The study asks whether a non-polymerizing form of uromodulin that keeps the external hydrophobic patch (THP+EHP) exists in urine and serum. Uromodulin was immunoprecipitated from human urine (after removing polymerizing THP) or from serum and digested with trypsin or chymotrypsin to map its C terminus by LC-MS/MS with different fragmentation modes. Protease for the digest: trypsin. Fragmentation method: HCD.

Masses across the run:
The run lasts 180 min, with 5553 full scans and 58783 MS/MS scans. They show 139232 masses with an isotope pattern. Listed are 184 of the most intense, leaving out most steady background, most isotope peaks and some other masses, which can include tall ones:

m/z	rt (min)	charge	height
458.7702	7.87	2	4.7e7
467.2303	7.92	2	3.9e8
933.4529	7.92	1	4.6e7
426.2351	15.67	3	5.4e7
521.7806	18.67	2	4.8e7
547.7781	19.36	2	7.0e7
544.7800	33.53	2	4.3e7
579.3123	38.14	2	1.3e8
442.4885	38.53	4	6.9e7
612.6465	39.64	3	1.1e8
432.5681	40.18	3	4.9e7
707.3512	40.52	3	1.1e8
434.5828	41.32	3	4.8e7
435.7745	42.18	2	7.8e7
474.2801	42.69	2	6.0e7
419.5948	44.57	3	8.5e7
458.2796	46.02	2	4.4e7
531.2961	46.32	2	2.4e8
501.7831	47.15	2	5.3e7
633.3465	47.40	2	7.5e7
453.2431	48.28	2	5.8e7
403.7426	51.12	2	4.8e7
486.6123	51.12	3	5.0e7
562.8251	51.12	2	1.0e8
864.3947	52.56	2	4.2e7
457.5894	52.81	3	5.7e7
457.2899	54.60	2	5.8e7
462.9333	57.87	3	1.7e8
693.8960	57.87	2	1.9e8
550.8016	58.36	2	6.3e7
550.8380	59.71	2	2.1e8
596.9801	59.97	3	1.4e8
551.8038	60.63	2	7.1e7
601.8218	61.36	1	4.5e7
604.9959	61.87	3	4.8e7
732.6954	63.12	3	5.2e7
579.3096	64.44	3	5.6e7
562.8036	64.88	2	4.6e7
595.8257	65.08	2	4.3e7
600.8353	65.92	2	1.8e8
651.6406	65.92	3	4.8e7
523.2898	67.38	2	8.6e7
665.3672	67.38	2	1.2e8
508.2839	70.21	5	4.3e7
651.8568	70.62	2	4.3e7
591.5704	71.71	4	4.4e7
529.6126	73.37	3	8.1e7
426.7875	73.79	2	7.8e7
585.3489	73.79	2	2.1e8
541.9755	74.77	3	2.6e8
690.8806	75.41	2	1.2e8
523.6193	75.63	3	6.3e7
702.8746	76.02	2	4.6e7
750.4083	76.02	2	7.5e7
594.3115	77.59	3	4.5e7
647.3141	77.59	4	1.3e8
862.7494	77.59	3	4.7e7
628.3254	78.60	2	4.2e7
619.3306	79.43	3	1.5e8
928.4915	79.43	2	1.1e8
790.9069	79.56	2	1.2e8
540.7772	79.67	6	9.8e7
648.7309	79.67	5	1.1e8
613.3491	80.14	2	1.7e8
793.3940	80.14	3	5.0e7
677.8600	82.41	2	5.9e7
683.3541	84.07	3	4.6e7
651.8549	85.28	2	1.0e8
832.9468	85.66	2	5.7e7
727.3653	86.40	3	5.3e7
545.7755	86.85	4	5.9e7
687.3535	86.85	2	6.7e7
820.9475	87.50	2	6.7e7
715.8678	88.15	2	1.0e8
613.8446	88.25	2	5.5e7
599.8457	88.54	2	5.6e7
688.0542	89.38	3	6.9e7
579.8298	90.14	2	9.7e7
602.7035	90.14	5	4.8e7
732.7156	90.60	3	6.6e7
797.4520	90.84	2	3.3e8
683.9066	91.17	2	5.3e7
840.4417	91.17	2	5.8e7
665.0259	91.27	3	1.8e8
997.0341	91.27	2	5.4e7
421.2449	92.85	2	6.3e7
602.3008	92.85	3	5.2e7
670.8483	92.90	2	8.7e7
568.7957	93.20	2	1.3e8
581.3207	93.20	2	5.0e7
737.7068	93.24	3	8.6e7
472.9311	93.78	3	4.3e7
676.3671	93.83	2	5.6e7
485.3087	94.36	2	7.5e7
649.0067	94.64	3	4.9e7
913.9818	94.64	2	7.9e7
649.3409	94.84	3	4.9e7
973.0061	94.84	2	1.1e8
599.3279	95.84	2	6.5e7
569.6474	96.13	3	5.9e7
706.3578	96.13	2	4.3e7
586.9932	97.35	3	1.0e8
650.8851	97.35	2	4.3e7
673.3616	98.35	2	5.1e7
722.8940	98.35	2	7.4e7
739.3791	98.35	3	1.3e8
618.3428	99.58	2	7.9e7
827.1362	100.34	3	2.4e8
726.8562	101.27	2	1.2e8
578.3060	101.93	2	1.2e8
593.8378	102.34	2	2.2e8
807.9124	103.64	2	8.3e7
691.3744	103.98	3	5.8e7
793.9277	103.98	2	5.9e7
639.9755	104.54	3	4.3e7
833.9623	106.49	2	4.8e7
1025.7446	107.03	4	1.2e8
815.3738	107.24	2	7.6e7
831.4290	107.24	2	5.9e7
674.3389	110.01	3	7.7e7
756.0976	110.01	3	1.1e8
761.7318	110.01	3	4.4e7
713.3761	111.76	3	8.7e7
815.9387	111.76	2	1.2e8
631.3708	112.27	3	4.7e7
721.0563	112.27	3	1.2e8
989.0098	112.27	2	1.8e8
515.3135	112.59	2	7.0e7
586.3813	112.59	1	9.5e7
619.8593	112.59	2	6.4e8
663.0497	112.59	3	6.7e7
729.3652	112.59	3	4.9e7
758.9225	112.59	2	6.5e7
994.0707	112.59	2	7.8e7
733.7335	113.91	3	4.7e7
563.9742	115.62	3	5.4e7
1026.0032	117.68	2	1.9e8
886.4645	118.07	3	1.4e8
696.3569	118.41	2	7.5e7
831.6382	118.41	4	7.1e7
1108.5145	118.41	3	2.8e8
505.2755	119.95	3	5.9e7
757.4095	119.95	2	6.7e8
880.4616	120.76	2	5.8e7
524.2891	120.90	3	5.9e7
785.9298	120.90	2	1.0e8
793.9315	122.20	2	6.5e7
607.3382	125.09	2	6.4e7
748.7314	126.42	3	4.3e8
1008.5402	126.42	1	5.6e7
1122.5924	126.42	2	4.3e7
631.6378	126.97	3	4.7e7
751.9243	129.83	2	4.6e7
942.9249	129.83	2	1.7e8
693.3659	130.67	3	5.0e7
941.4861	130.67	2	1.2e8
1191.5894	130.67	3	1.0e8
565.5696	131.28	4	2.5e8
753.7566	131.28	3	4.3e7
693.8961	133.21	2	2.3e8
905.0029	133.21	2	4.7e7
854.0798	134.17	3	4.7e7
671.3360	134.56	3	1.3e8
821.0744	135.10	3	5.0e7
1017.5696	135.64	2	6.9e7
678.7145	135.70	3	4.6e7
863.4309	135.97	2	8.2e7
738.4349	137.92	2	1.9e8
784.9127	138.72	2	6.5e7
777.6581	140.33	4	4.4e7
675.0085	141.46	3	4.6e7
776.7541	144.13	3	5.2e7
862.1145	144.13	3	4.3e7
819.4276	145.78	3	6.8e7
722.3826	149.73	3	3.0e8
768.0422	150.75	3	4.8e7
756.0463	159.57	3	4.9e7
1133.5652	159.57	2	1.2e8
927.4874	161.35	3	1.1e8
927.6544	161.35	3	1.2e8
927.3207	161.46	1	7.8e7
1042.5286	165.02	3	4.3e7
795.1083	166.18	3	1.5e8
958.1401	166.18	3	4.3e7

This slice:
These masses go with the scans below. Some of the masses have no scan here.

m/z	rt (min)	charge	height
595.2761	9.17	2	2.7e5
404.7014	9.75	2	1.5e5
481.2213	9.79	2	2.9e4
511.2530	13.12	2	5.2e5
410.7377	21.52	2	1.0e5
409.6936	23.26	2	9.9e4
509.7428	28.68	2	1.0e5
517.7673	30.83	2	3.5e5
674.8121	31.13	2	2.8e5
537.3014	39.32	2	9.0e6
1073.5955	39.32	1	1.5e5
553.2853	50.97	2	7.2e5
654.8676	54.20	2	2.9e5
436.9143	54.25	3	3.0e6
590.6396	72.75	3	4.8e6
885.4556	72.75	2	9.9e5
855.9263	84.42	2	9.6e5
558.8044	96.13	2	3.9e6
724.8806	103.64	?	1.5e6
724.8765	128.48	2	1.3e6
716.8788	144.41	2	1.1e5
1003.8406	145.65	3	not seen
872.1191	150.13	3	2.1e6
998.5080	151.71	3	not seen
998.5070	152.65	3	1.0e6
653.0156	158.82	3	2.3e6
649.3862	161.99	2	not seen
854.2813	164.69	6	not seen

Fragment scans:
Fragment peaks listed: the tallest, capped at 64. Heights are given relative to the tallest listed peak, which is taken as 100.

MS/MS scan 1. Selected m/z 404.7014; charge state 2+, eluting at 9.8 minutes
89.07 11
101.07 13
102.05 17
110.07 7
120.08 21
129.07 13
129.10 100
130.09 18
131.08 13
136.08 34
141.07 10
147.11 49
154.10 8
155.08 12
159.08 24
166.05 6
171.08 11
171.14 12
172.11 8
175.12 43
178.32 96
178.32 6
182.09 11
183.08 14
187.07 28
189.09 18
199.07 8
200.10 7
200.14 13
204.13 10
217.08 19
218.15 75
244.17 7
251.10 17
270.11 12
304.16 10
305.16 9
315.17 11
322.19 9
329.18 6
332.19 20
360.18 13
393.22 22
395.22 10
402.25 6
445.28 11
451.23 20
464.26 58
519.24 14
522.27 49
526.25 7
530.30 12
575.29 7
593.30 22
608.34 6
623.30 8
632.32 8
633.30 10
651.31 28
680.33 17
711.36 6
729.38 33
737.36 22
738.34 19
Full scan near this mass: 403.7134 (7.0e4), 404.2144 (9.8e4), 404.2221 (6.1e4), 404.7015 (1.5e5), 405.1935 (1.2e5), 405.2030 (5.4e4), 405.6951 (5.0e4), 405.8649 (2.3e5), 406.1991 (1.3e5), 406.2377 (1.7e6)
Candidate: AGSEAAFR 0.99
Assignments: 101.07 a(2) | 102.05 immonium E | 120.08 immonium F | 129.07 b(2) | 175.12 y(1) | 305.16 y(2)-NH3 | 322.19 y(2) | 360.18 y(7)-H2O++ | 393.22 y(3) | 464.26 y(4) | 575.29 y(5)-H2O | 593.30 y(5) | 680.33 y(6) | 737.36 y(7)
Apparently also in the isolation window: ASEAFER (2+, m/z 405.19): 159.08 b(2) | 304.16 y(2) | 451.23 y(3) | 522.27 y(4) | 651.31 y(5) | 738.34 y(6)

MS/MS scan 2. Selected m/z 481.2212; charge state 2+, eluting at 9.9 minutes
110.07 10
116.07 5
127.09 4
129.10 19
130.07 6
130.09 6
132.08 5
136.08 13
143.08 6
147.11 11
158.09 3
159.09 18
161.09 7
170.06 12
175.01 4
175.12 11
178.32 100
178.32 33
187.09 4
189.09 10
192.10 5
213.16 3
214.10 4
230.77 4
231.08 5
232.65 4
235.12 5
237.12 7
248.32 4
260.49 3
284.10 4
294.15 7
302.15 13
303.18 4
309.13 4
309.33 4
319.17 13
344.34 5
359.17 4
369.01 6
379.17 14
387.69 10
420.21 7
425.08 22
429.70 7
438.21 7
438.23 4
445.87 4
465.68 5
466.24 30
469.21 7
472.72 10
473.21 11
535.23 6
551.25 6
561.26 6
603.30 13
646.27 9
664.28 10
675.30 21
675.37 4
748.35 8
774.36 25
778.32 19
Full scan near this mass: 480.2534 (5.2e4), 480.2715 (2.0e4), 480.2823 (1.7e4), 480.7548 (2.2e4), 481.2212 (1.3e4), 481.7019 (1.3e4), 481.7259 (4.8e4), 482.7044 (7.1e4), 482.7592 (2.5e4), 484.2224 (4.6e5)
Candidate: unknown

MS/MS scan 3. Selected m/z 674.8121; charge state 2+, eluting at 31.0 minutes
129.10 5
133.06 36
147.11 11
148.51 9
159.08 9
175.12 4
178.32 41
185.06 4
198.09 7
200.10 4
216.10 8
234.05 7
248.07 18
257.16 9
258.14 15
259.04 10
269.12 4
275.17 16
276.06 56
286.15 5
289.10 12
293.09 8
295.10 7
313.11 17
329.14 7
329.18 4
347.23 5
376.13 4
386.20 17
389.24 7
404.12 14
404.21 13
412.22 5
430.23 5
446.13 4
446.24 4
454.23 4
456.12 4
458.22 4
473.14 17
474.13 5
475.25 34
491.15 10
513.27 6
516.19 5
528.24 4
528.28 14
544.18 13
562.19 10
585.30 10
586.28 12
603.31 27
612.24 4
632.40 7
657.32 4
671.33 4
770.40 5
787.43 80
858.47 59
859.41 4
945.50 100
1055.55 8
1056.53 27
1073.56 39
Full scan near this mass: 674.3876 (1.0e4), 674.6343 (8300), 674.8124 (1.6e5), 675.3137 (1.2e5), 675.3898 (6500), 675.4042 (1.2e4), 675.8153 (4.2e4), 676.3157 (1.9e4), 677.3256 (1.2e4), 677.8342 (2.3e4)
Candidate: DC[Carbamidomethyl]QSALAQAEQK 0.99
Assignments: 129.10 y(1)-H2O | 147.11 y(1) | 159.08 int(SA) | 198.09 int(QS-H2O) | 200.10 int(AQ) | 216.10 int(QS) | 248.07 a(2) | 257.16 y(2)-H2O | 258.14 y(2)-NH3 | 275.17 y(2) | 276.06 b(2) | 289.10 int(C[Carbamidomethyl]Q) | 329.14 int(QAE) | 376.13 a(3) | 386.20 y(3)-H2O | 404.12 b(3) | 404.21 y(3) | 458.22 y(4)-NH3 | 473.14 b(4)-H2O | 474.13 b(4)-NH3 | 475.25 y(4) | 491.15 b(4) | 528.28 y(10)-H2O++ | 544.18 b(5)-H2O | 562.19 b(5) | 585.30 y(5)-H2O | 586.28 y(5)-NH3 | 603.31 y(5) | 657.32 y(6)-NH3 | 770.40 y(7)-NH3 | 787.43 y(7) | 858.47 y(8) | 945.50 y(9) | 1055.55 y(10)-H2O | 1056.53 y(10)-NH3 | 1073.56 y(10)

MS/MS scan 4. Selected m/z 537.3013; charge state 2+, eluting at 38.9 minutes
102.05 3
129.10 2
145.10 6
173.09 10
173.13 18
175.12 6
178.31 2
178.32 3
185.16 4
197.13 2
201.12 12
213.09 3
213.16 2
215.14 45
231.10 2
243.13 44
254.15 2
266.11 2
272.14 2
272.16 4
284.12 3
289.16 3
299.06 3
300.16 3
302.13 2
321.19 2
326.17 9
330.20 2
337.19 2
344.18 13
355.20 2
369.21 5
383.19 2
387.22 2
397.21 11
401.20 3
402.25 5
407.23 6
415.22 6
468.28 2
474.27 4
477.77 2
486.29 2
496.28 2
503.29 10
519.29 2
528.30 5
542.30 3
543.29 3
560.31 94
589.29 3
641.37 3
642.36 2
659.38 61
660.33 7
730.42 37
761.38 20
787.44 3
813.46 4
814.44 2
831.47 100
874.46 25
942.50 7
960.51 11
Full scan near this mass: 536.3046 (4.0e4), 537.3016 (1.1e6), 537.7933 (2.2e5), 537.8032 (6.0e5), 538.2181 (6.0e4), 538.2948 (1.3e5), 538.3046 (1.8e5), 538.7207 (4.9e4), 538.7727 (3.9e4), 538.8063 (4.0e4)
Candidate: LETAVGTLNR 0.99
Assignments: 102.05 immonium E | 145.10 int(TA-CO) | 173.09 int(TA) | 175.12 y(1) | 213.09 int(ET-H2O) | 215.14 a(2) | 231.10 int(ET) | 243.13 b(2) | 254.15 int(TAV-H2O) | 272.14 y(2)-NH3 | 272.16 int(TAV) | 284.12 int(ETA-H2O) | 289.16 y(2) | 302.13 int(ETA) | 321.19 y(6)-H2O++ | 326.17 b(3)-H2O | 330.20 y(6)++ | 344.18 b(3) | 387.22 a(4) | 397.21 b(4)-H2O | 401.20 int(ETAV) | 402.25 y(3) | 407.23 y(8)-H2O++ | 415.22 b(4) | 496.28 b(5)-H2O | 503.29 y(4) | 528.30 prec-H2O++ | 542.30 y(5)-H2O | 543.29 y(5)-NH3 | 560.31 y(5) | 641.37 y(6)-H2O | 642.36 y(6)-NH3 | 659.38 y(6) | 730.42 y(7) | 813.46 y(8)-H2O | 814.44 y(8)-NH3 | 831.47 y(8) | 942.50 y(9)-H2O | 960.51 y(9)

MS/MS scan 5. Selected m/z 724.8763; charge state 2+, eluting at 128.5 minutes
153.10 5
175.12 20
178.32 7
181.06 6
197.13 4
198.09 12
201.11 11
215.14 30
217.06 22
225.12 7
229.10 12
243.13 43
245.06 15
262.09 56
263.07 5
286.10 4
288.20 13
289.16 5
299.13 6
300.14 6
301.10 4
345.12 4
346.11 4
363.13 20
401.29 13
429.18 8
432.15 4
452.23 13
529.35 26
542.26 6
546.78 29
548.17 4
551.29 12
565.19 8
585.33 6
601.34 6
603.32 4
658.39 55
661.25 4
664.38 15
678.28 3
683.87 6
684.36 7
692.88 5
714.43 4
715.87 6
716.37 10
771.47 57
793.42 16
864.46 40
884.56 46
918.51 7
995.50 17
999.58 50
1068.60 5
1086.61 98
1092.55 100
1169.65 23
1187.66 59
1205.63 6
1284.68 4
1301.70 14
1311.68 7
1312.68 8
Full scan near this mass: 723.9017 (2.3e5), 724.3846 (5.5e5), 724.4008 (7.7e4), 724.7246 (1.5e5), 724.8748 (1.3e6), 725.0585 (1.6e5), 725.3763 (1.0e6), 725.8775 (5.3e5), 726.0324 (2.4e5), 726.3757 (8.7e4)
Candidate: M[Oxidation]NTSDLLEQLLR 0.99
Assignments: 175.12 y(1) | 198.09 b(2)-CH4SO | 245.06 b(2)-NH3 | 262.09 b(2) | 288.20 y(2) | 299.13 b(3)-CH4SO | 345.12 b(3)-H2O | 346.11 b(3)-NH3 | 363.13 b(3) | 401.29 y(3) | 432.15 b(4)-H2O | 529.35 y(4) | 548.17 b(5)-NH3 | 565.19 b(5) | 585.33 y(10)-H2O++ | 658.39 y(5) | 661.25 b(6)-NH3 | 678.28 b(6) | 692.88 prec-CH4SO++ | 715.87 prec-H2O++ | 716.37 prec-NH3++ | 771.47 y(6) | 884.56 y(7) | 999.58 y(8) | 1068.60 y(9)-H2O | 1086.61 y(9) | 1169.65 y(10)-H2O | 1187.66 y(10) | 1284.68 y(11)-NH3 | 1301.70 y(11)
Apparently also in the isolation window: ELLPMAELVYGGR (2+, m/z 724.38): 243.13 b(2) | 289.16 y(3) | 452.23 y(4) | 551.29 y(5) | 664.38 y(6) | 793.42 y(7) | 864.46 y(8) | 995.50 y(9) | 1092.55 y(10) | 1205.63 y(11)

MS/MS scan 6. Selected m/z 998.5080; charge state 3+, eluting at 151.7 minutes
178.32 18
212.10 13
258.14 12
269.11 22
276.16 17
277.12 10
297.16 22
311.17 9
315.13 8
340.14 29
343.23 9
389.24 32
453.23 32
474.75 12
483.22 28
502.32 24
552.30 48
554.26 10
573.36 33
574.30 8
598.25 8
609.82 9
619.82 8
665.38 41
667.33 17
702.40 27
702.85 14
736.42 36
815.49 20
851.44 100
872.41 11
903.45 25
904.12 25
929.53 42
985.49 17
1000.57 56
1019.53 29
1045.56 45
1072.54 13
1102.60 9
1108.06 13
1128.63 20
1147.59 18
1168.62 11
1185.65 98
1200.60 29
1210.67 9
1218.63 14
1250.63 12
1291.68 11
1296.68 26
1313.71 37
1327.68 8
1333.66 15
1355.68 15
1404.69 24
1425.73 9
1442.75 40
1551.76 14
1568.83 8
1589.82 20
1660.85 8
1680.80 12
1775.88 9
Candidate: MHAIVLADPAQADAFEQGQANLEALLEK 0.99
Assignments: 258.14 y(2)-H2O | 269.11 b(2) | 276.16 y(2) | 277.12 int(FE) | 297.16 int(PAQ) | 315.13 int(QAD) | 340.14 b(3) | 389.24 y(3) | 453.23 b(4) | 474.75 b(9)++ | 483.22 int(PAQAD) | 502.32 y(4) | 552.30 b(5) | 554.26 int(PAQADA) | 573.36 y(5) | 574.30 b(11)++ | 609.82 b(12)++ | 665.38 b(6) | 667.33 b(13)++ | 702.40 y(6) | 702.85 b(14)++ | 736.42 b(7) | 815.49 y(7) | 851.44 b(8) | 929.53 y(8) | 1000.57 y(9) | 1019.53 b(10) | 1128.63 y(10) | 1147.59 b(11) | 1168.62 y(11)-NH3 | 1185.65 y(11) | 1218.63 b(12) | 1296.68 y(12)-NH3 | 1313.71 y(12) | 1327.68 y(25)++ | 1333.66 b(13) | 1404.69 b(14) | 1425.73 y(13)-NH3 | 1442.75 y(13) | 1551.76 b(15) | 1589.82 y(14) | 1660.85 y(15) | 1680.80 b(16) | 1775.88 y(16)

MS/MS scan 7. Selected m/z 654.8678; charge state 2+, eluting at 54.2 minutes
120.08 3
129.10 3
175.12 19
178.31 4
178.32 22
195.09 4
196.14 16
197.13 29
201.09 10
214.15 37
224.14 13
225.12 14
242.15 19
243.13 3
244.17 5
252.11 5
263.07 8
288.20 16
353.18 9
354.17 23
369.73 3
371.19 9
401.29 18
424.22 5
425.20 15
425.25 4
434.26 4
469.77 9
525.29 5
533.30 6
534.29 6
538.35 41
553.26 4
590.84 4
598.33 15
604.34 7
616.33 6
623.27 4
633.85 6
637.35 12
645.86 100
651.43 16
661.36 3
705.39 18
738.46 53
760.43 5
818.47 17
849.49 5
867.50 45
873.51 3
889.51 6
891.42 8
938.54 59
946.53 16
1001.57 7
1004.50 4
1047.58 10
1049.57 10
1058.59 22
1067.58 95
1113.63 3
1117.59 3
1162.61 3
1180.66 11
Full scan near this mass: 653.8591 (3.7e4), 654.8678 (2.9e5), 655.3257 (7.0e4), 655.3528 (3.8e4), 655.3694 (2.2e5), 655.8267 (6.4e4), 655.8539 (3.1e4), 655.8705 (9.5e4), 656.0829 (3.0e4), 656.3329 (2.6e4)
Candidate: QLEAESIHIIR 0.99
Assignments: 175.12 y(1) | 201.09 int(EA) | 214.15 a(2) | 224.14 b(2)-H2O | 225.12 b(2)-NH3 | 242.15 b(2) | 243.13 int(LE) | 288.20 y(2) | 353.18 b(3)-H2O | 354.17 b(3)-NH3 | 369.73 y(6)++ | 371.19 b(3) | 401.29 y(3) | 424.22 b(4)-H2O | 425.20 b(4)-NH3 | 425.25 y(7)-H2O++ | 434.26 y(7)++ | 469.77 y(8)++ | 525.29 y(9)-H2O++ | 534.29 y(9)++ | 538.35 y(4) | 553.26 b(5)-H2O | 590.84 y(10)++ | 645.86 prec-H2O++ | 651.43 y(5) | 738.46 y(6) | 849.49 y(7)-H2O | 867.50 y(7) | 891.42 b(8)-NH3 | 938.54 y(8) | 1004.50 b(9)-NH3 | 1049.57 y(9)-H2O | 1067.58 y(9) | 1117.59 b(10)-NH3 | 1180.66 y(10)

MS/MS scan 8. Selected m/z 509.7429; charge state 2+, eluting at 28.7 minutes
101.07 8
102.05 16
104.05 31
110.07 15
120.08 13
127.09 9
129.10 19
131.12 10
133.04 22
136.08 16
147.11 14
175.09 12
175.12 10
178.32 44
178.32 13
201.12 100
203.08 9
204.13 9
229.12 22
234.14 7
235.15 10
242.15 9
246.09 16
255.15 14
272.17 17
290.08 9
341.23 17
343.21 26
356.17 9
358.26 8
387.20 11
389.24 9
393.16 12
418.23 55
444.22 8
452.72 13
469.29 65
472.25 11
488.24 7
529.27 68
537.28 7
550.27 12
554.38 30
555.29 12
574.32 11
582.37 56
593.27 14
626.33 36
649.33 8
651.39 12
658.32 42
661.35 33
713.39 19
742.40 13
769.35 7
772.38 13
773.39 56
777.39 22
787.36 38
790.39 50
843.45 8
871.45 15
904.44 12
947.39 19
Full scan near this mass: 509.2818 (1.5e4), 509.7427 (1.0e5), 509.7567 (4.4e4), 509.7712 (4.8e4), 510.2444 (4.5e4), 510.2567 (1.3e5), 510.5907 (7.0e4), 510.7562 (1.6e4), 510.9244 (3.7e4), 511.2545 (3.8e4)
Candidate: [Carbamyl]-AMFAHPSSK 0.85; alternatively anything else 0.15
Assignments: 104.05 immonium M | 110.07 immonium H | 120.08 immonium F | 129.10 y(1)-H2O | 147.11 y(1) | 234.14 y(2) | 246.09 b(2) | 356.17 int(FAH) | 387.20 y(7)++ | 393.16 b(3) | 418.23 y(4) | 452.72 y(8)++ | 537.28 y(5)-H2O | 555.29 y(5) | 626.33 y(6) | 773.39 y(7) | 904.44 y(8)

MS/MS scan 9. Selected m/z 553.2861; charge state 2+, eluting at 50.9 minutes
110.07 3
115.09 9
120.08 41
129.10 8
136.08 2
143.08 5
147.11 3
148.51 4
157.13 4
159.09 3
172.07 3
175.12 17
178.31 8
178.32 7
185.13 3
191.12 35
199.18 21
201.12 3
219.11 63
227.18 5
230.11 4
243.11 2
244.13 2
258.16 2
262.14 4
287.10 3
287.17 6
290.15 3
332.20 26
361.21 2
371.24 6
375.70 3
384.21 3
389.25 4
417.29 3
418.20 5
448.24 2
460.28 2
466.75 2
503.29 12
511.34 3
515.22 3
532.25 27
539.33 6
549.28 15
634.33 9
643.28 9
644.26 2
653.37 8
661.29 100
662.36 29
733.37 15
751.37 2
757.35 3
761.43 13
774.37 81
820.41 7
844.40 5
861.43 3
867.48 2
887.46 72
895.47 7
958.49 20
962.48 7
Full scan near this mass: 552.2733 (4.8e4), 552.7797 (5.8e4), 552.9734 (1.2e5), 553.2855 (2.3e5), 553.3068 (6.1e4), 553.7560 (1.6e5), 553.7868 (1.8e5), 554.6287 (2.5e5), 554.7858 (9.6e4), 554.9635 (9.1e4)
Candidate: FALIENQDR 0.99
Assignments: 120.08 immonium F | 157.13 int(AL-CO) | 175.12 y(1) | 185.13 int(AL) | 191.12 a(2) | 199.18 int(LI-CO) | 219.11 b(2) | 227.18 int(LI) | 243.11 int(NQ) | 290.15 y(2) | 332.20 b(3) | 418.20 y(3) | 515.22 y(4)-NH3 | 532.25 y(4) | 643.28 y(5)-H2O | 644.26 y(5)-NH3 | 661.29 y(5) | 757.35 y(6)-NH3 | 774.37 y(6) | 887.46 y(7) | 958.49 y(8)

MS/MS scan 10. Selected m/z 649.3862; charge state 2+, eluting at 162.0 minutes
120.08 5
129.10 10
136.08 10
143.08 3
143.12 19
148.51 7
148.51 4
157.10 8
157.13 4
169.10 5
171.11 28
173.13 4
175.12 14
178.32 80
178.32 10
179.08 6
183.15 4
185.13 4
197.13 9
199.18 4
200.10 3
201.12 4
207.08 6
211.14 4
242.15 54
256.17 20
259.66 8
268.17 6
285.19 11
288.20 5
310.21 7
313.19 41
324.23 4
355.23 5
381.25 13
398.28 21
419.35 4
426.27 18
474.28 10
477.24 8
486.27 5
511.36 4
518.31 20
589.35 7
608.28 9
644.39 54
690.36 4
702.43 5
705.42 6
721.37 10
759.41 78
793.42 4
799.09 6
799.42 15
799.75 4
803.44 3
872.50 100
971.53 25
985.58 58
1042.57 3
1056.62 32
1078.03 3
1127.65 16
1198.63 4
Candidate: GLAALIDGLWLR 0.99
Assignments: 143.08 int(AA) | 143.12 a(2) | 157.13 int(LA-CO) | 171.11 b(2) | 175.12 y(1) | 185.13 int(LA) | 242.15 b(3) | 256.17 int(LAA) | 285.19 a(4) | 288.20 y(2) | 313.19 b(4) | 398.28 a(5) | 426.27 b(5) | 474.28 y(3) | 644.39 y(5) | 759.41 y(6) | 872.50 y(7) | 985.58 y(8) | 1056.62 y(9) | 1127.65 y(10)

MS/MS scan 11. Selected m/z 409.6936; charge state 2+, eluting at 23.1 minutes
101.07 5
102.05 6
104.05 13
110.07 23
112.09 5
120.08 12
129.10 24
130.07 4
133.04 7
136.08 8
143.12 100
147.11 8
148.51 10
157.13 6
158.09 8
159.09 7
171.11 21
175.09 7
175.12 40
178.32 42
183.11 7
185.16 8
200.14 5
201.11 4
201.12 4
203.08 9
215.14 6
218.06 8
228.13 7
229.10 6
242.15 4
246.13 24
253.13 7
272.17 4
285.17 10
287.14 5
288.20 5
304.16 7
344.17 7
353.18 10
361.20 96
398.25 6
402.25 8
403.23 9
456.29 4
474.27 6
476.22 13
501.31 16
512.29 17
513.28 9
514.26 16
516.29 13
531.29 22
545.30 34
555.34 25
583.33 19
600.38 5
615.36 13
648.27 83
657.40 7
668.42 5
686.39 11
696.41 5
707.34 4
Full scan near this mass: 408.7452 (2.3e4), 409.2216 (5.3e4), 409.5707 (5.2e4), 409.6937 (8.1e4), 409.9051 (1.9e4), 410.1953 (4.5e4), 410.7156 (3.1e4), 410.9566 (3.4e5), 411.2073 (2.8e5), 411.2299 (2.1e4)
Candidate: AVGDDWR 0.65; alternatively anything else 0.35
Assignments: 112.09 immonium R-NH3 | 143.12 a(2) | 158.09 y(1)-NH3 | 159.09 immonium W | 171.11 b(2) | 175.12 y(1) | 200.14 a(3) | 228.13 b(3) | 344.17 y(2)-NH3 | 361.20 y(2) | 476.22 y(3) | 648.27 y(5)
Apparently also in the isolation window: RQLNALQVER (3+, m/z 409.57): 285.17 b(2) | 304.16 y(2) | 398.25 b(3) | 403.23 y(3) | 512.29 b(4) | 531.29 y(4) | 583.33 b(5) | 696.41 b(6)

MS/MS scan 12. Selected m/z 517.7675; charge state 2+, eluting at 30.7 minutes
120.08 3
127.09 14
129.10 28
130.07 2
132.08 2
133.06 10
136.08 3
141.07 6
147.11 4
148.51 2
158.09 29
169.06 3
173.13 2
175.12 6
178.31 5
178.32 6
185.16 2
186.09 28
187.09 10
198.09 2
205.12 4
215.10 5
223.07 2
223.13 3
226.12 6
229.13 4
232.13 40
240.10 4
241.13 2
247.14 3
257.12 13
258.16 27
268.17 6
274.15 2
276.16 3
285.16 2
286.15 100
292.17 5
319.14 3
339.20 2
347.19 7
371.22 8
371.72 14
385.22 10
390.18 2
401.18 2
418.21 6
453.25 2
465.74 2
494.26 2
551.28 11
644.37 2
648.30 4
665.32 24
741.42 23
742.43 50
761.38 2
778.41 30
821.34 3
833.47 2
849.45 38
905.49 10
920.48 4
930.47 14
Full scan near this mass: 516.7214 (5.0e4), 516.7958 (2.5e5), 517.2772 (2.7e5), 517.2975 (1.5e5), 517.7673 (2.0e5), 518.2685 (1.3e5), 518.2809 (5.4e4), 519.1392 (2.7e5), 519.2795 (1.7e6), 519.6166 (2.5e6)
Candidate: NAALNGFAEK 0.99
Assignments: 120.08 immonium F | 129.10 y(1)-H2O | 147.11 y(1) | 158.09 a(2) | 169.06 b(2)-NH3 | 186.09 b(2) | 229.13 a(3) | 240.10 b(3)-NH3 | 257.12 b(3) | 276.16 y(2) | 285.16 int(LNG) | 319.14 int(NGF) | 347.19 y(3) | 390.18 int(NGFA) | 494.26 y(4) | 551.28 y(5) | 648.30 y(6)-NH3 | 665.32 y(6) | 761.38 y(7)-NH3 | 778.41 y(7) | 849.45 y(8) | 920.48 y(9)

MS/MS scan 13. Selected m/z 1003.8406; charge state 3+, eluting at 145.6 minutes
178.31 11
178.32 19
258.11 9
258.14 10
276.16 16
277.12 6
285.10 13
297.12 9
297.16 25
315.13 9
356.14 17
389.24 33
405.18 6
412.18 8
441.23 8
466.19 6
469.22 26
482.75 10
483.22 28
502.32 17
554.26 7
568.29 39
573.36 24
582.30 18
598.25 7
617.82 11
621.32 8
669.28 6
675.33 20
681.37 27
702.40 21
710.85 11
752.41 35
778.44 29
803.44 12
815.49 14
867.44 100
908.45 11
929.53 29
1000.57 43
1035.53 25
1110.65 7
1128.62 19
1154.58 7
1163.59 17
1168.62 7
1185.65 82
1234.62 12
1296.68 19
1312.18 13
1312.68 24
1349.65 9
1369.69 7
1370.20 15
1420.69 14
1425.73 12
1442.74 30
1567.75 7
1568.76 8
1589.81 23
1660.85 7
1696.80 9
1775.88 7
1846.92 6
Relative to scan 6, this peptide measures about 16.00 Da heavier. The peaks in common include scan 6's y(8), y(9), y(10), y(11), y(13), y(14), y(15) and y(16). Shifted by that mass: that scan's b(2) to 285.10, b(3) to 356.14, b(4) to 469.22, b(5) to 568.29, b(6) to 681.37.
Candidate: M[Oxidation]HAIVLADPAQADAFEQGQANLEALLEK 0.99
Assignments: 258.11 int(EQ) | 258.14 y(2)-H2O | 276.16 y(2) | 277.12 int(FE) | 285.10 b(2) | 297.16 int(PAQ) | 315.13 int(QAD) | 356.14 b(3) | 389.24 y(3) | 405.18 int(FEQ) | 412.18 int(DPAQ) | 441.23 a(4) | 469.22 b(4) | 482.75 b(9)++ | 483.22 int(PAQAD) | 502.32 y(4) | 554.26 int(PAQADA) | 568.29 b(5) | 573.36 y(5) | 582.30 b(11)++ | 617.82 b(12)++ | 675.33 b(13)++ | 681.37 b(6) | 702.40 y(6) | 710.85 b(14)++ | 752.41 b(7) | 803.44 b(8)-CH4SO | 815.49 y(7) | 867.44 b(8) | 929.53 y(8) | 1000.57 y(9) | 1035.53 b(10) | 1128.62 y(10) | 1163.59 b(11) | 1168.62 y(11)-NH3 | 1185.65 y(11) | 1234.62 b(12) | 1296.68 y(12)-NH3 | 1349.65 b(13) | 1420.69 b(14) | 1425.73 y(13)-NH3 | 1442.74 y(13) | 1567.75 b(15) | 1568.76 b(15) iso1 | 1589.81 y(14) | 1660.85 y(15) | 1696.80 b(16) | 1775.88 y(16) | 1846.92 y(17)

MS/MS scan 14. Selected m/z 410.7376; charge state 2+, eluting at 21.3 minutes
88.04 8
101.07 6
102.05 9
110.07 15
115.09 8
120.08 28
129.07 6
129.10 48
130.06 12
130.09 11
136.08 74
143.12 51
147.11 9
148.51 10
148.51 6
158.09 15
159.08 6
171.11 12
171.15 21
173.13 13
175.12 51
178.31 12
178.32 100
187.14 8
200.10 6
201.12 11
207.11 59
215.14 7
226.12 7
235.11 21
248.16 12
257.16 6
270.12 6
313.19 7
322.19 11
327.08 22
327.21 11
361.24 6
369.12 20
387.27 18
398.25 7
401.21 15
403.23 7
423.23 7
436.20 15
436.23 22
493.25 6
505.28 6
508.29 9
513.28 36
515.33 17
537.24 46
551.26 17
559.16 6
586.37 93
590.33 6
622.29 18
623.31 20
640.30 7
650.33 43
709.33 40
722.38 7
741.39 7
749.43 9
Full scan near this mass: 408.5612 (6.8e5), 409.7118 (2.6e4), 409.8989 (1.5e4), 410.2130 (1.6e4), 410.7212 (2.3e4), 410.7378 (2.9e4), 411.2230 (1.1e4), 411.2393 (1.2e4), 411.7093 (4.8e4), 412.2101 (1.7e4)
Candidate: AYAQIVR 0.98
Assignments: 101.07 immonium Q | 136.08 immonium Y | 158.09 y(1)-NH3 | 175.12 y(1) | 207.11 a(2) | 235.11 b(2) | 257.16 y(2)-NH3 | 313.19 int(AQI) | 387.27 y(3) | 515.33 y(4) | 586.37 y(5) | 749.43 y(6)
Apparently also in the isolation window: RAVADIDKLTK (3+, m/z 410.58): 147.11 y(1) | 248.16 y(2) | 327.21 b(3) | 361.24 y(3) | 398.25 b(4) | 513.28 b(5) | 741.39 b(7)

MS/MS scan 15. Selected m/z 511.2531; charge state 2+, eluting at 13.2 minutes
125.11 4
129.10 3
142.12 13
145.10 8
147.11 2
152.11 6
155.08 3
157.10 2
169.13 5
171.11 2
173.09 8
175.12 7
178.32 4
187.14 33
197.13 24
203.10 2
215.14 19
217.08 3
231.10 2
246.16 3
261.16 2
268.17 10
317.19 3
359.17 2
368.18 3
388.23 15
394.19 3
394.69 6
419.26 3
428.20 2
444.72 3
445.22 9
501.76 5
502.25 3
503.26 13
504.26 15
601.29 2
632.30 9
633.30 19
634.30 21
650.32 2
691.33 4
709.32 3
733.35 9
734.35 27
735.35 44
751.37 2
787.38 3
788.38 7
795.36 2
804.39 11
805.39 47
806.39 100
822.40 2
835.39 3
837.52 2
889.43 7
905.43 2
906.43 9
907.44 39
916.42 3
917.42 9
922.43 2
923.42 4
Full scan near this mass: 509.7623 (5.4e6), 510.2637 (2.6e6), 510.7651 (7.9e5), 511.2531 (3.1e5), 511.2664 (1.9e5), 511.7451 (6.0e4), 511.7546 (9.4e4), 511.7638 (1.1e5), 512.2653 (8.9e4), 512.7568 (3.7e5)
Candidate: VSSFDQNPK 0.40; alternatively QALDM[Oxidation]SVNK 0.05; alternatively anything else 0.55
Assignments, assuming the first: 129.10 y(1)-H2O | 147.11 y(1) | 502.25 prec-H2O++ | 601.29 y(5) | 835.39 y(7) | 922.43 y(8)
Apparently also in the isolation window: LTATEDAAAR (2+, m/z 509.76): 175.12 y(1) | 215.14 b(2) | 246.16 y(2) | 317.19 y(3) | 388.23 y(4) | 503.26 y(5) | 632.30 y(6) | 733.35 y(7) | 804.39 y(8) | 905.43 y(9)

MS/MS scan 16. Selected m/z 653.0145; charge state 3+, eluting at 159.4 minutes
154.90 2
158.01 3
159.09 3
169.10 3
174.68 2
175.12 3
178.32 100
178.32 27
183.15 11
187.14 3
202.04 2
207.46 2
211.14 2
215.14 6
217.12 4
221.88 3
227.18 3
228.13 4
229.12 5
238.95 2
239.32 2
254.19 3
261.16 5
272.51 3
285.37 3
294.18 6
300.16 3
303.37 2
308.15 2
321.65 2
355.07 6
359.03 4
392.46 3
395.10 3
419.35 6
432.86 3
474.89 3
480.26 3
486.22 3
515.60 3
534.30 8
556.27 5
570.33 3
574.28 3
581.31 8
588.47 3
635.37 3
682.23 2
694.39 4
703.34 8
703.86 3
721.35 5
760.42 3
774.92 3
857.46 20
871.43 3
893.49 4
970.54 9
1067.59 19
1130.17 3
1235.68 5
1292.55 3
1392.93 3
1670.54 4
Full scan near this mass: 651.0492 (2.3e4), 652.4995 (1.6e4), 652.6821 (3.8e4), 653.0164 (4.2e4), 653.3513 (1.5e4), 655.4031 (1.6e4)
Candidate: no reliable match

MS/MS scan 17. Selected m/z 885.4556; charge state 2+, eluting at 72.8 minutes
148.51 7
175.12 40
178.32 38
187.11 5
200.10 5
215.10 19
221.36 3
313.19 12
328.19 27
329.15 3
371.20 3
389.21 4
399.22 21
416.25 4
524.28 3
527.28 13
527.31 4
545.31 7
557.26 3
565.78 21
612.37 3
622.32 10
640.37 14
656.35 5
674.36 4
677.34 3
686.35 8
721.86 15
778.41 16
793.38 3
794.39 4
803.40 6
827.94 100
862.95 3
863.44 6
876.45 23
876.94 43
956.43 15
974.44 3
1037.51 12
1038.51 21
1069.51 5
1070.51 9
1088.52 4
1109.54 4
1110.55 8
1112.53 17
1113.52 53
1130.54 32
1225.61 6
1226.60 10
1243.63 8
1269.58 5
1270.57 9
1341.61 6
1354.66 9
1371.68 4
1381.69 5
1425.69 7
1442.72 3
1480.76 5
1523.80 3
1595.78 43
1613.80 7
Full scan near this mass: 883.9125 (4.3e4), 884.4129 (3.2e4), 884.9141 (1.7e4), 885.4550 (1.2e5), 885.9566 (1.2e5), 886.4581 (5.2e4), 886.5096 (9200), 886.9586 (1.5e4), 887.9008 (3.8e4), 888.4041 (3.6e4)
Candidate: DVLAQLPTEEERVDR 0.99
Assignments: 175.12 y(1) | 187.11 a(2) | 200.10 int(AQ) | 215.10 b(2) | 313.19 int(LAQ) | 328.19 b(3) | 371.20 y(3)-H2O | 389.21 y(3) | 399.22 b(4) | 527.28 b(5) | 527.31 y(4)-H2O | 545.31 y(4) | 557.26 y(9)-NH3++ | 565.78 y(9)++ | 612.37 a(6) | 622.32 y(10)++ | 640.37 b(6) | 656.35 y(5)-H2O | 674.36 y(5) | 677.34 y(11)-H2O++ | 686.35 y(11)++ | 721.86 y(12)++ | 778.41 y(13)++ | 803.40 y(6) | 827.94 y(14)++ | 876.45 prec-H2O++ | 876.94 prec-NH3++ | 1112.53 y(9)-H2O | 1113.52 y(9)-NH3 | 1130.54 y(9) | 1226.60 y(10)-NH3 | 1243.63 y(10) | 1354.66 y(11)-NH3 | 1371.68 y(11) | 1381.69 b(12) | 1425.69 y(12)-NH3 | 1442.72 y(12) | 1480.76 b(13) | 1595.78 b(14)
Apparently also in the isolation window: VAEQAC[Carbamidomethyl]APFGPDVYSR (2+, m/z 883.91): 524.28 y(4) | 793.38 y(7) | 974.44 b(9) | 1037.51 y(9)

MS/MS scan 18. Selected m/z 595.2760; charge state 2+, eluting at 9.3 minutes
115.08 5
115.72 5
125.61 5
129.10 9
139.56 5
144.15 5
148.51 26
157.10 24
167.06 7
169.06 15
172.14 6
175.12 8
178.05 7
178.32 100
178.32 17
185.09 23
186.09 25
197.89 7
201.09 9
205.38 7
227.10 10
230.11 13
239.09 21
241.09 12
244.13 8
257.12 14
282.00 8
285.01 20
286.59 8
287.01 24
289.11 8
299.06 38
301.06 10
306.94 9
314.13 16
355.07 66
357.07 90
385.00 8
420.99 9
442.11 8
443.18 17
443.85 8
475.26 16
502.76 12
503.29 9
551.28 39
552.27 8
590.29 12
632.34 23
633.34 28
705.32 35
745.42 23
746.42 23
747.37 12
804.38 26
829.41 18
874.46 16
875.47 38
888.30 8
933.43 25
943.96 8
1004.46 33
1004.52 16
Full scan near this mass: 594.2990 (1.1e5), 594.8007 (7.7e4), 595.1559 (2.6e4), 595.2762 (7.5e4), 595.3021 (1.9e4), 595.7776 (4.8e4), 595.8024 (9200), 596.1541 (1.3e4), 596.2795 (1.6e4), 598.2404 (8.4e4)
Candidate: GQAEVDDTQAR 0.99
Assignments: 169.06 b(2)-NH3 | 175.12 y(1) | 186.09 b(2) | 257.12 b(3) | 475.26 y(4) | 590.29 y(5) | 705.32 y(6) | 804.38 y(7) | 933.43 y(8) | 1004.46 y(9)
Apparently also in the isolation window: SPEEIEAERK (2+, m/z 594.30): 185.09 b(2) | 314.13 b(3) | 443.18 b(4) | 503.29 y(4) | 632.34 y(5) | 745.42 y(6) | 874.46 y(7)

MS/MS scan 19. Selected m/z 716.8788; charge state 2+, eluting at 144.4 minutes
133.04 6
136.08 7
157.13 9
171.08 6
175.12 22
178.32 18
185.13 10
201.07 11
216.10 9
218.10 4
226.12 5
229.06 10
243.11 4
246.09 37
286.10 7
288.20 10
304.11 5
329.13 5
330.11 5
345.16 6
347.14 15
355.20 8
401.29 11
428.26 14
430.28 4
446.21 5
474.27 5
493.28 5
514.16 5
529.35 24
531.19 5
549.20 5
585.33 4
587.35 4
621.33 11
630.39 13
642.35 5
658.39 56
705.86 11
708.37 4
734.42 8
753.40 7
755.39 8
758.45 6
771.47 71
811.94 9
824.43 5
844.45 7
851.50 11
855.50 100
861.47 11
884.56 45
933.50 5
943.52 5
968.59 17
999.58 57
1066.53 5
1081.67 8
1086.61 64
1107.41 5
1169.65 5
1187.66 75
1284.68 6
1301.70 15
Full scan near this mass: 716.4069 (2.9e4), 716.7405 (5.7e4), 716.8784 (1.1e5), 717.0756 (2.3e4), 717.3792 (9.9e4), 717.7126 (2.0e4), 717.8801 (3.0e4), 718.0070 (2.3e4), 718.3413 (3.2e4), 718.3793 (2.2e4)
Against scan 5, the neutral mass is about 16.00 Da lighter. The peaks in common include scan 5's y(4), y(5), y(6), y(7), y(8), y(9), y(10) and y(11). Shifted by that mass: scan 5's b(2) to 246.09, b(3) to 347.14, b(5) to 549.20.
Candidate: MNTSDLLEQLLR 0.99
Assignments: 175.12 y(1) | 216.10 int(NT) | 218.10 a(2) | 229.06 b(2)-NH3 | 246.09 b(2) | 286.10 int(TSD-H2O) | 288.20 y(2) | 304.11 int(TSD) | 329.13 b(3)-H2O | 330.11 b(3)-NH3 | 347.14 b(3) | 401.29 y(3) | 529.35 y(4) | 531.19 b(5)-H2O | 549.20 b(5) | 585.33 y(10)-H2O++ | 642.35 y(11)-H2O++ | 658.39 y(5) | 708.37 prec-NH3++ | 771.47 y(6) | 884.56 y(7) | 999.58 y(8) | 1086.61 y(9) | 1169.65 y(10)-H2O | 1187.66 y(10) | 1284.68 y(11)-NH3 | 1301.70 y(11)
Apparently also in the isolation window: ALC[Carbamidomethyl]TPPLANQLLPQSIAALR (3+, m/z 716.41): 185.13 b(2) | 345.16 b(3) | 430.28 y(4) | 446.21 b(4) | 630.39 y(6) | 753.40 b(7) | 758.45 y(7) | 824.43 b(8) | 855.50 y(8) | 968.59 y(9) | 1066.53 b(10) | 1081.67 y(10)

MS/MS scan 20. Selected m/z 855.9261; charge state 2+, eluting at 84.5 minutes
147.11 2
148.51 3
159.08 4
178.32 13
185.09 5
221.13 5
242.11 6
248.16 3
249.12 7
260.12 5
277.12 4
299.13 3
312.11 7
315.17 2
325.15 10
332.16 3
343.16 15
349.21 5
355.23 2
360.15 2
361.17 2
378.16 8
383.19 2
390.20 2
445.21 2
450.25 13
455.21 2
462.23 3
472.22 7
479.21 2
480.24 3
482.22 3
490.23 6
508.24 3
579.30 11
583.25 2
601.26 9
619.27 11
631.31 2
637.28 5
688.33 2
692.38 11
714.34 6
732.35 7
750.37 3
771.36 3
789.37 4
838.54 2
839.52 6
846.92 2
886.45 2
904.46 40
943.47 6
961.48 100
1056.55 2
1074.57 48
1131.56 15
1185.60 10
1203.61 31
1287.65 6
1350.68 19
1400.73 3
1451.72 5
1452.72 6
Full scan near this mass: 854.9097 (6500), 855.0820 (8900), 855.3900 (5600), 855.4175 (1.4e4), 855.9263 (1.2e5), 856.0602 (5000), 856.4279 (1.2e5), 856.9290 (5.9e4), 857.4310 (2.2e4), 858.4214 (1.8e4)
Candidate: TGTTFELGPDIETTTK 0.99
Assignments: 147.11 y(1) | 159.08 b(2) | 221.13 int(TF-CO) | 242.11 b(3)-H2O | 248.16 y(2) | 249.12 int(TF) | 260.12 b(3) | 277.12 int(FE) | 343.16 b(4)-H2O | 349.21 y(3) | 360.15 int(TFE-H2O) | 361.17 b(4) | 378.16 int(TFE) | 383.19 int(LGPD) | 390.20 int(FEL) | 450.25 y(4) | 455.21 int(PDIE) | 479.21 int(TTFE) | 480.24 a(5) | 490.23 b(5)-H2O | 508.24 b(5) | 579.30 y(5) | 619.27 b(6)-H2O | 637.28 b(6) | 692.38 y(6) | 732.35 b(7)-H2O | 750.37 b(7) | 789.37 b(8)-H2O | 846.92 prec-H2O++ | 886.45 y(8)-H2O | 904.46 y(8) | 943.47 y(9)-H2O | 961.48 y(9) | 1056.55 y(10)-H2O | 1074.57 y(10) | 1185.60 y(11)-H2O | 1203.61 y(11) | 1350.68 y(12) | 1451.72 y(13) | 1452.72 y(13) iso1

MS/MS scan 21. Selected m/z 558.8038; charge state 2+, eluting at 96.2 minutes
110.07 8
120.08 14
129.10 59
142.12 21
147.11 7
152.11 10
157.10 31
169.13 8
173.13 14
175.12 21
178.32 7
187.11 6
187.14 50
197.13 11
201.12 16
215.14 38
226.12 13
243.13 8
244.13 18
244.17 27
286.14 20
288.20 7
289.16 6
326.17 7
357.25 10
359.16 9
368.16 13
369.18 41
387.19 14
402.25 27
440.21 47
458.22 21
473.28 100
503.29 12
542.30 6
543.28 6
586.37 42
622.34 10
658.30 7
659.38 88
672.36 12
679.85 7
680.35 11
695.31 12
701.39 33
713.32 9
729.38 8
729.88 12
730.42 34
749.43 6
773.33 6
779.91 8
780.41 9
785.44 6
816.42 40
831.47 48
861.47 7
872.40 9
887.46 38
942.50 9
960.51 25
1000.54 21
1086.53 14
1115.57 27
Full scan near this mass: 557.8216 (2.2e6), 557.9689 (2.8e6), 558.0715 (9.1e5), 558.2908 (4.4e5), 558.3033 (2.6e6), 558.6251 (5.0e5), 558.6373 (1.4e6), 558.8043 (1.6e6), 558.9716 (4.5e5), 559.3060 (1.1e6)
Against scan 4, the neutral mass is about 43.01 Da heavier. The peaks in common include scan 4's y(1), y(2), y(3), y(4), y(6), y(7), y(8) and y(9). Moved by the same mass: scan 4's b(2) to 286.14, b(3) to 387.19, b(4) to 458.22.
Candidate: [Carbamyl]-LETAVGTLNR 0.90
Assignments: 129.10 a(1) | 157.10 b(1) | 175.12 y(1) | 286.14 b(2) | 289.16 y(2) | 369.18 b(3)-H2O | 387.19 b(3) | 402.25 y(3) | 440.21 b(4)-H2O | 458.22 b(4) | 503.29 y(4) | 542.30 y(5)-H2O | 659.38 y(6) | 730.42 y(7) | 831.47 y(8) | 960.51 y(9)

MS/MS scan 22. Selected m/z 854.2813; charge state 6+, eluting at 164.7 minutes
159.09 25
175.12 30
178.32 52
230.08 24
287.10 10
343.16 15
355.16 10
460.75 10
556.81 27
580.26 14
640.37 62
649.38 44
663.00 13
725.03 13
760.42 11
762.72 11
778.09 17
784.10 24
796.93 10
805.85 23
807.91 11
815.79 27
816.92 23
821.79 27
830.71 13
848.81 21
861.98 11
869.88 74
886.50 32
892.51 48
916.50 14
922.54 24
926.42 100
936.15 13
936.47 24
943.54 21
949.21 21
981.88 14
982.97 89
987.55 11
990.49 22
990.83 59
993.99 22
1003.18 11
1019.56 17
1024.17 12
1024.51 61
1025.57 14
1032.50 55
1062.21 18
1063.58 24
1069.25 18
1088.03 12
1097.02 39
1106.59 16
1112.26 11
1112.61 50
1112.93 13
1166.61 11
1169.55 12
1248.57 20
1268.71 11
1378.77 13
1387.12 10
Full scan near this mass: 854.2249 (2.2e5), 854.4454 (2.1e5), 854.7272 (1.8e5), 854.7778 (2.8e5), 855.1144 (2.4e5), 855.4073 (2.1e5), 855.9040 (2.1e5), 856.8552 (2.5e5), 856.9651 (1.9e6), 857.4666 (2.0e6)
Candidate: no peptide assigned

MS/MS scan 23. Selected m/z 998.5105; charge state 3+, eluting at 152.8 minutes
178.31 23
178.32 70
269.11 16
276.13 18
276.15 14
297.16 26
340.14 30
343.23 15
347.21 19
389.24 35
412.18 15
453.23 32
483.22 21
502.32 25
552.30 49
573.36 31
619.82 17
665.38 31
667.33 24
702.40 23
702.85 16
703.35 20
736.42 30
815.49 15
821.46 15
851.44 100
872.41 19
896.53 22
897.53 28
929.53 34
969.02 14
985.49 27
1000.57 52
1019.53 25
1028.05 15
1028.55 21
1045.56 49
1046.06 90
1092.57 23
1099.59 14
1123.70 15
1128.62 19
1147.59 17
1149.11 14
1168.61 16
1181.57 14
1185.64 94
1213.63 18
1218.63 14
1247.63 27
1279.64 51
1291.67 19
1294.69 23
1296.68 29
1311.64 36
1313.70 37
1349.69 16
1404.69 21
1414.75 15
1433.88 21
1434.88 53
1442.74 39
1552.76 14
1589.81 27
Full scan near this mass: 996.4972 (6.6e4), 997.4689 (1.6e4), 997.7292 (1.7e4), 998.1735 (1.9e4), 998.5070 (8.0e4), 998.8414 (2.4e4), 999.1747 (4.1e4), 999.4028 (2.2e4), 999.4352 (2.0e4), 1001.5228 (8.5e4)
Same precursor as scan 6. The peaks in common include that scan's y(7), y(8), y(9), y(10), y(11), y(12), y(13) and y(14).
Candidate: MHAIVLADPAQADAFEQGQANLEALLEK 0.99
Assignments: 269.11 b(2) | 276.15 y(2) | 297.16 int(PAQ) | 340.14 b(3) | 389.24 y(3) | 412.18 int(DPAQ) | 453.23 b(4) | 483.22 int(PAQAD) | 502.32 y(4) | 552.30 b(5) | 573.36 y(5) | 665.38 b(6) | 667.33 b(13)++ | 702.40 y(6) | 702.85 b(14)++ | 703.35 b(14)++ iso1 | 736.42 b(7) | 815.49 y(7) | 851.44 b(8) | 929.53 y(8) | 1000.57 y(9) | 1019.53 b(10) | 1128.62 y(10) | 1147.59 b(11) | 1168.61 y(11)-NH3 | 1185.64 y(11) | 1218.63 b(12) | 1296.68 y(12)-NH3 | 1313.70 y(12) | 1404.69 b(14) | 1442.74 y(13) | 1589.81 y(14)

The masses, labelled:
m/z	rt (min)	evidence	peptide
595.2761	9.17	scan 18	GQAEVDDTQAR
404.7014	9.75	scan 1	AGSEAAFR
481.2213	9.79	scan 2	no label
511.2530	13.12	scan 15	VSSFDQNPK (only a guess)
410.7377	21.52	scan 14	AYAQIVR
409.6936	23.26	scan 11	AVGDDWR (uncertain)
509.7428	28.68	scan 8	[Carbamyl]-AMFAHPSSK
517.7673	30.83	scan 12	NAALNGFAEK
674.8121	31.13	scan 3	DC[Carbamidomethyl]QSALAQAEQK
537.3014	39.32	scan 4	LETAVGTLNR
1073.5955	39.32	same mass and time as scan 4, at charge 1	LETAVGTLNR
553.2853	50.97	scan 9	FALIENQDR
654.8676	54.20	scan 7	QLEAESIHIIR
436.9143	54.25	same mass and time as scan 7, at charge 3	QLEAESIHIIR
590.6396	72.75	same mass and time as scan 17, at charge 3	DVLAQLPTEEERVDR
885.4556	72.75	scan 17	DVLAQLPTEEERVDR
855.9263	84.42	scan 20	TGTTFELGPDIETTTK
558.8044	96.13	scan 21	[Carbamyl]-LETAVGTLNR
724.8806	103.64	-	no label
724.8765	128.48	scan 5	M[Oxidation]NTSDLLEQLLR
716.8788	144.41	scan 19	MNTSDLLEQLLR
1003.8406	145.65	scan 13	M[Oxidation]HAIVLADPAQADAFEQGQANLEALLEK
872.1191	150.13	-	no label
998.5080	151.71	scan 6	MHAIVLADPAQADAFEQGQANLEALLEK
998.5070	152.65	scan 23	MHAIVLADPAQADAFEQGQANLEALLEK
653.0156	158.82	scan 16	no label
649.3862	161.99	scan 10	GLAALIDGLWLR
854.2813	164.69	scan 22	no label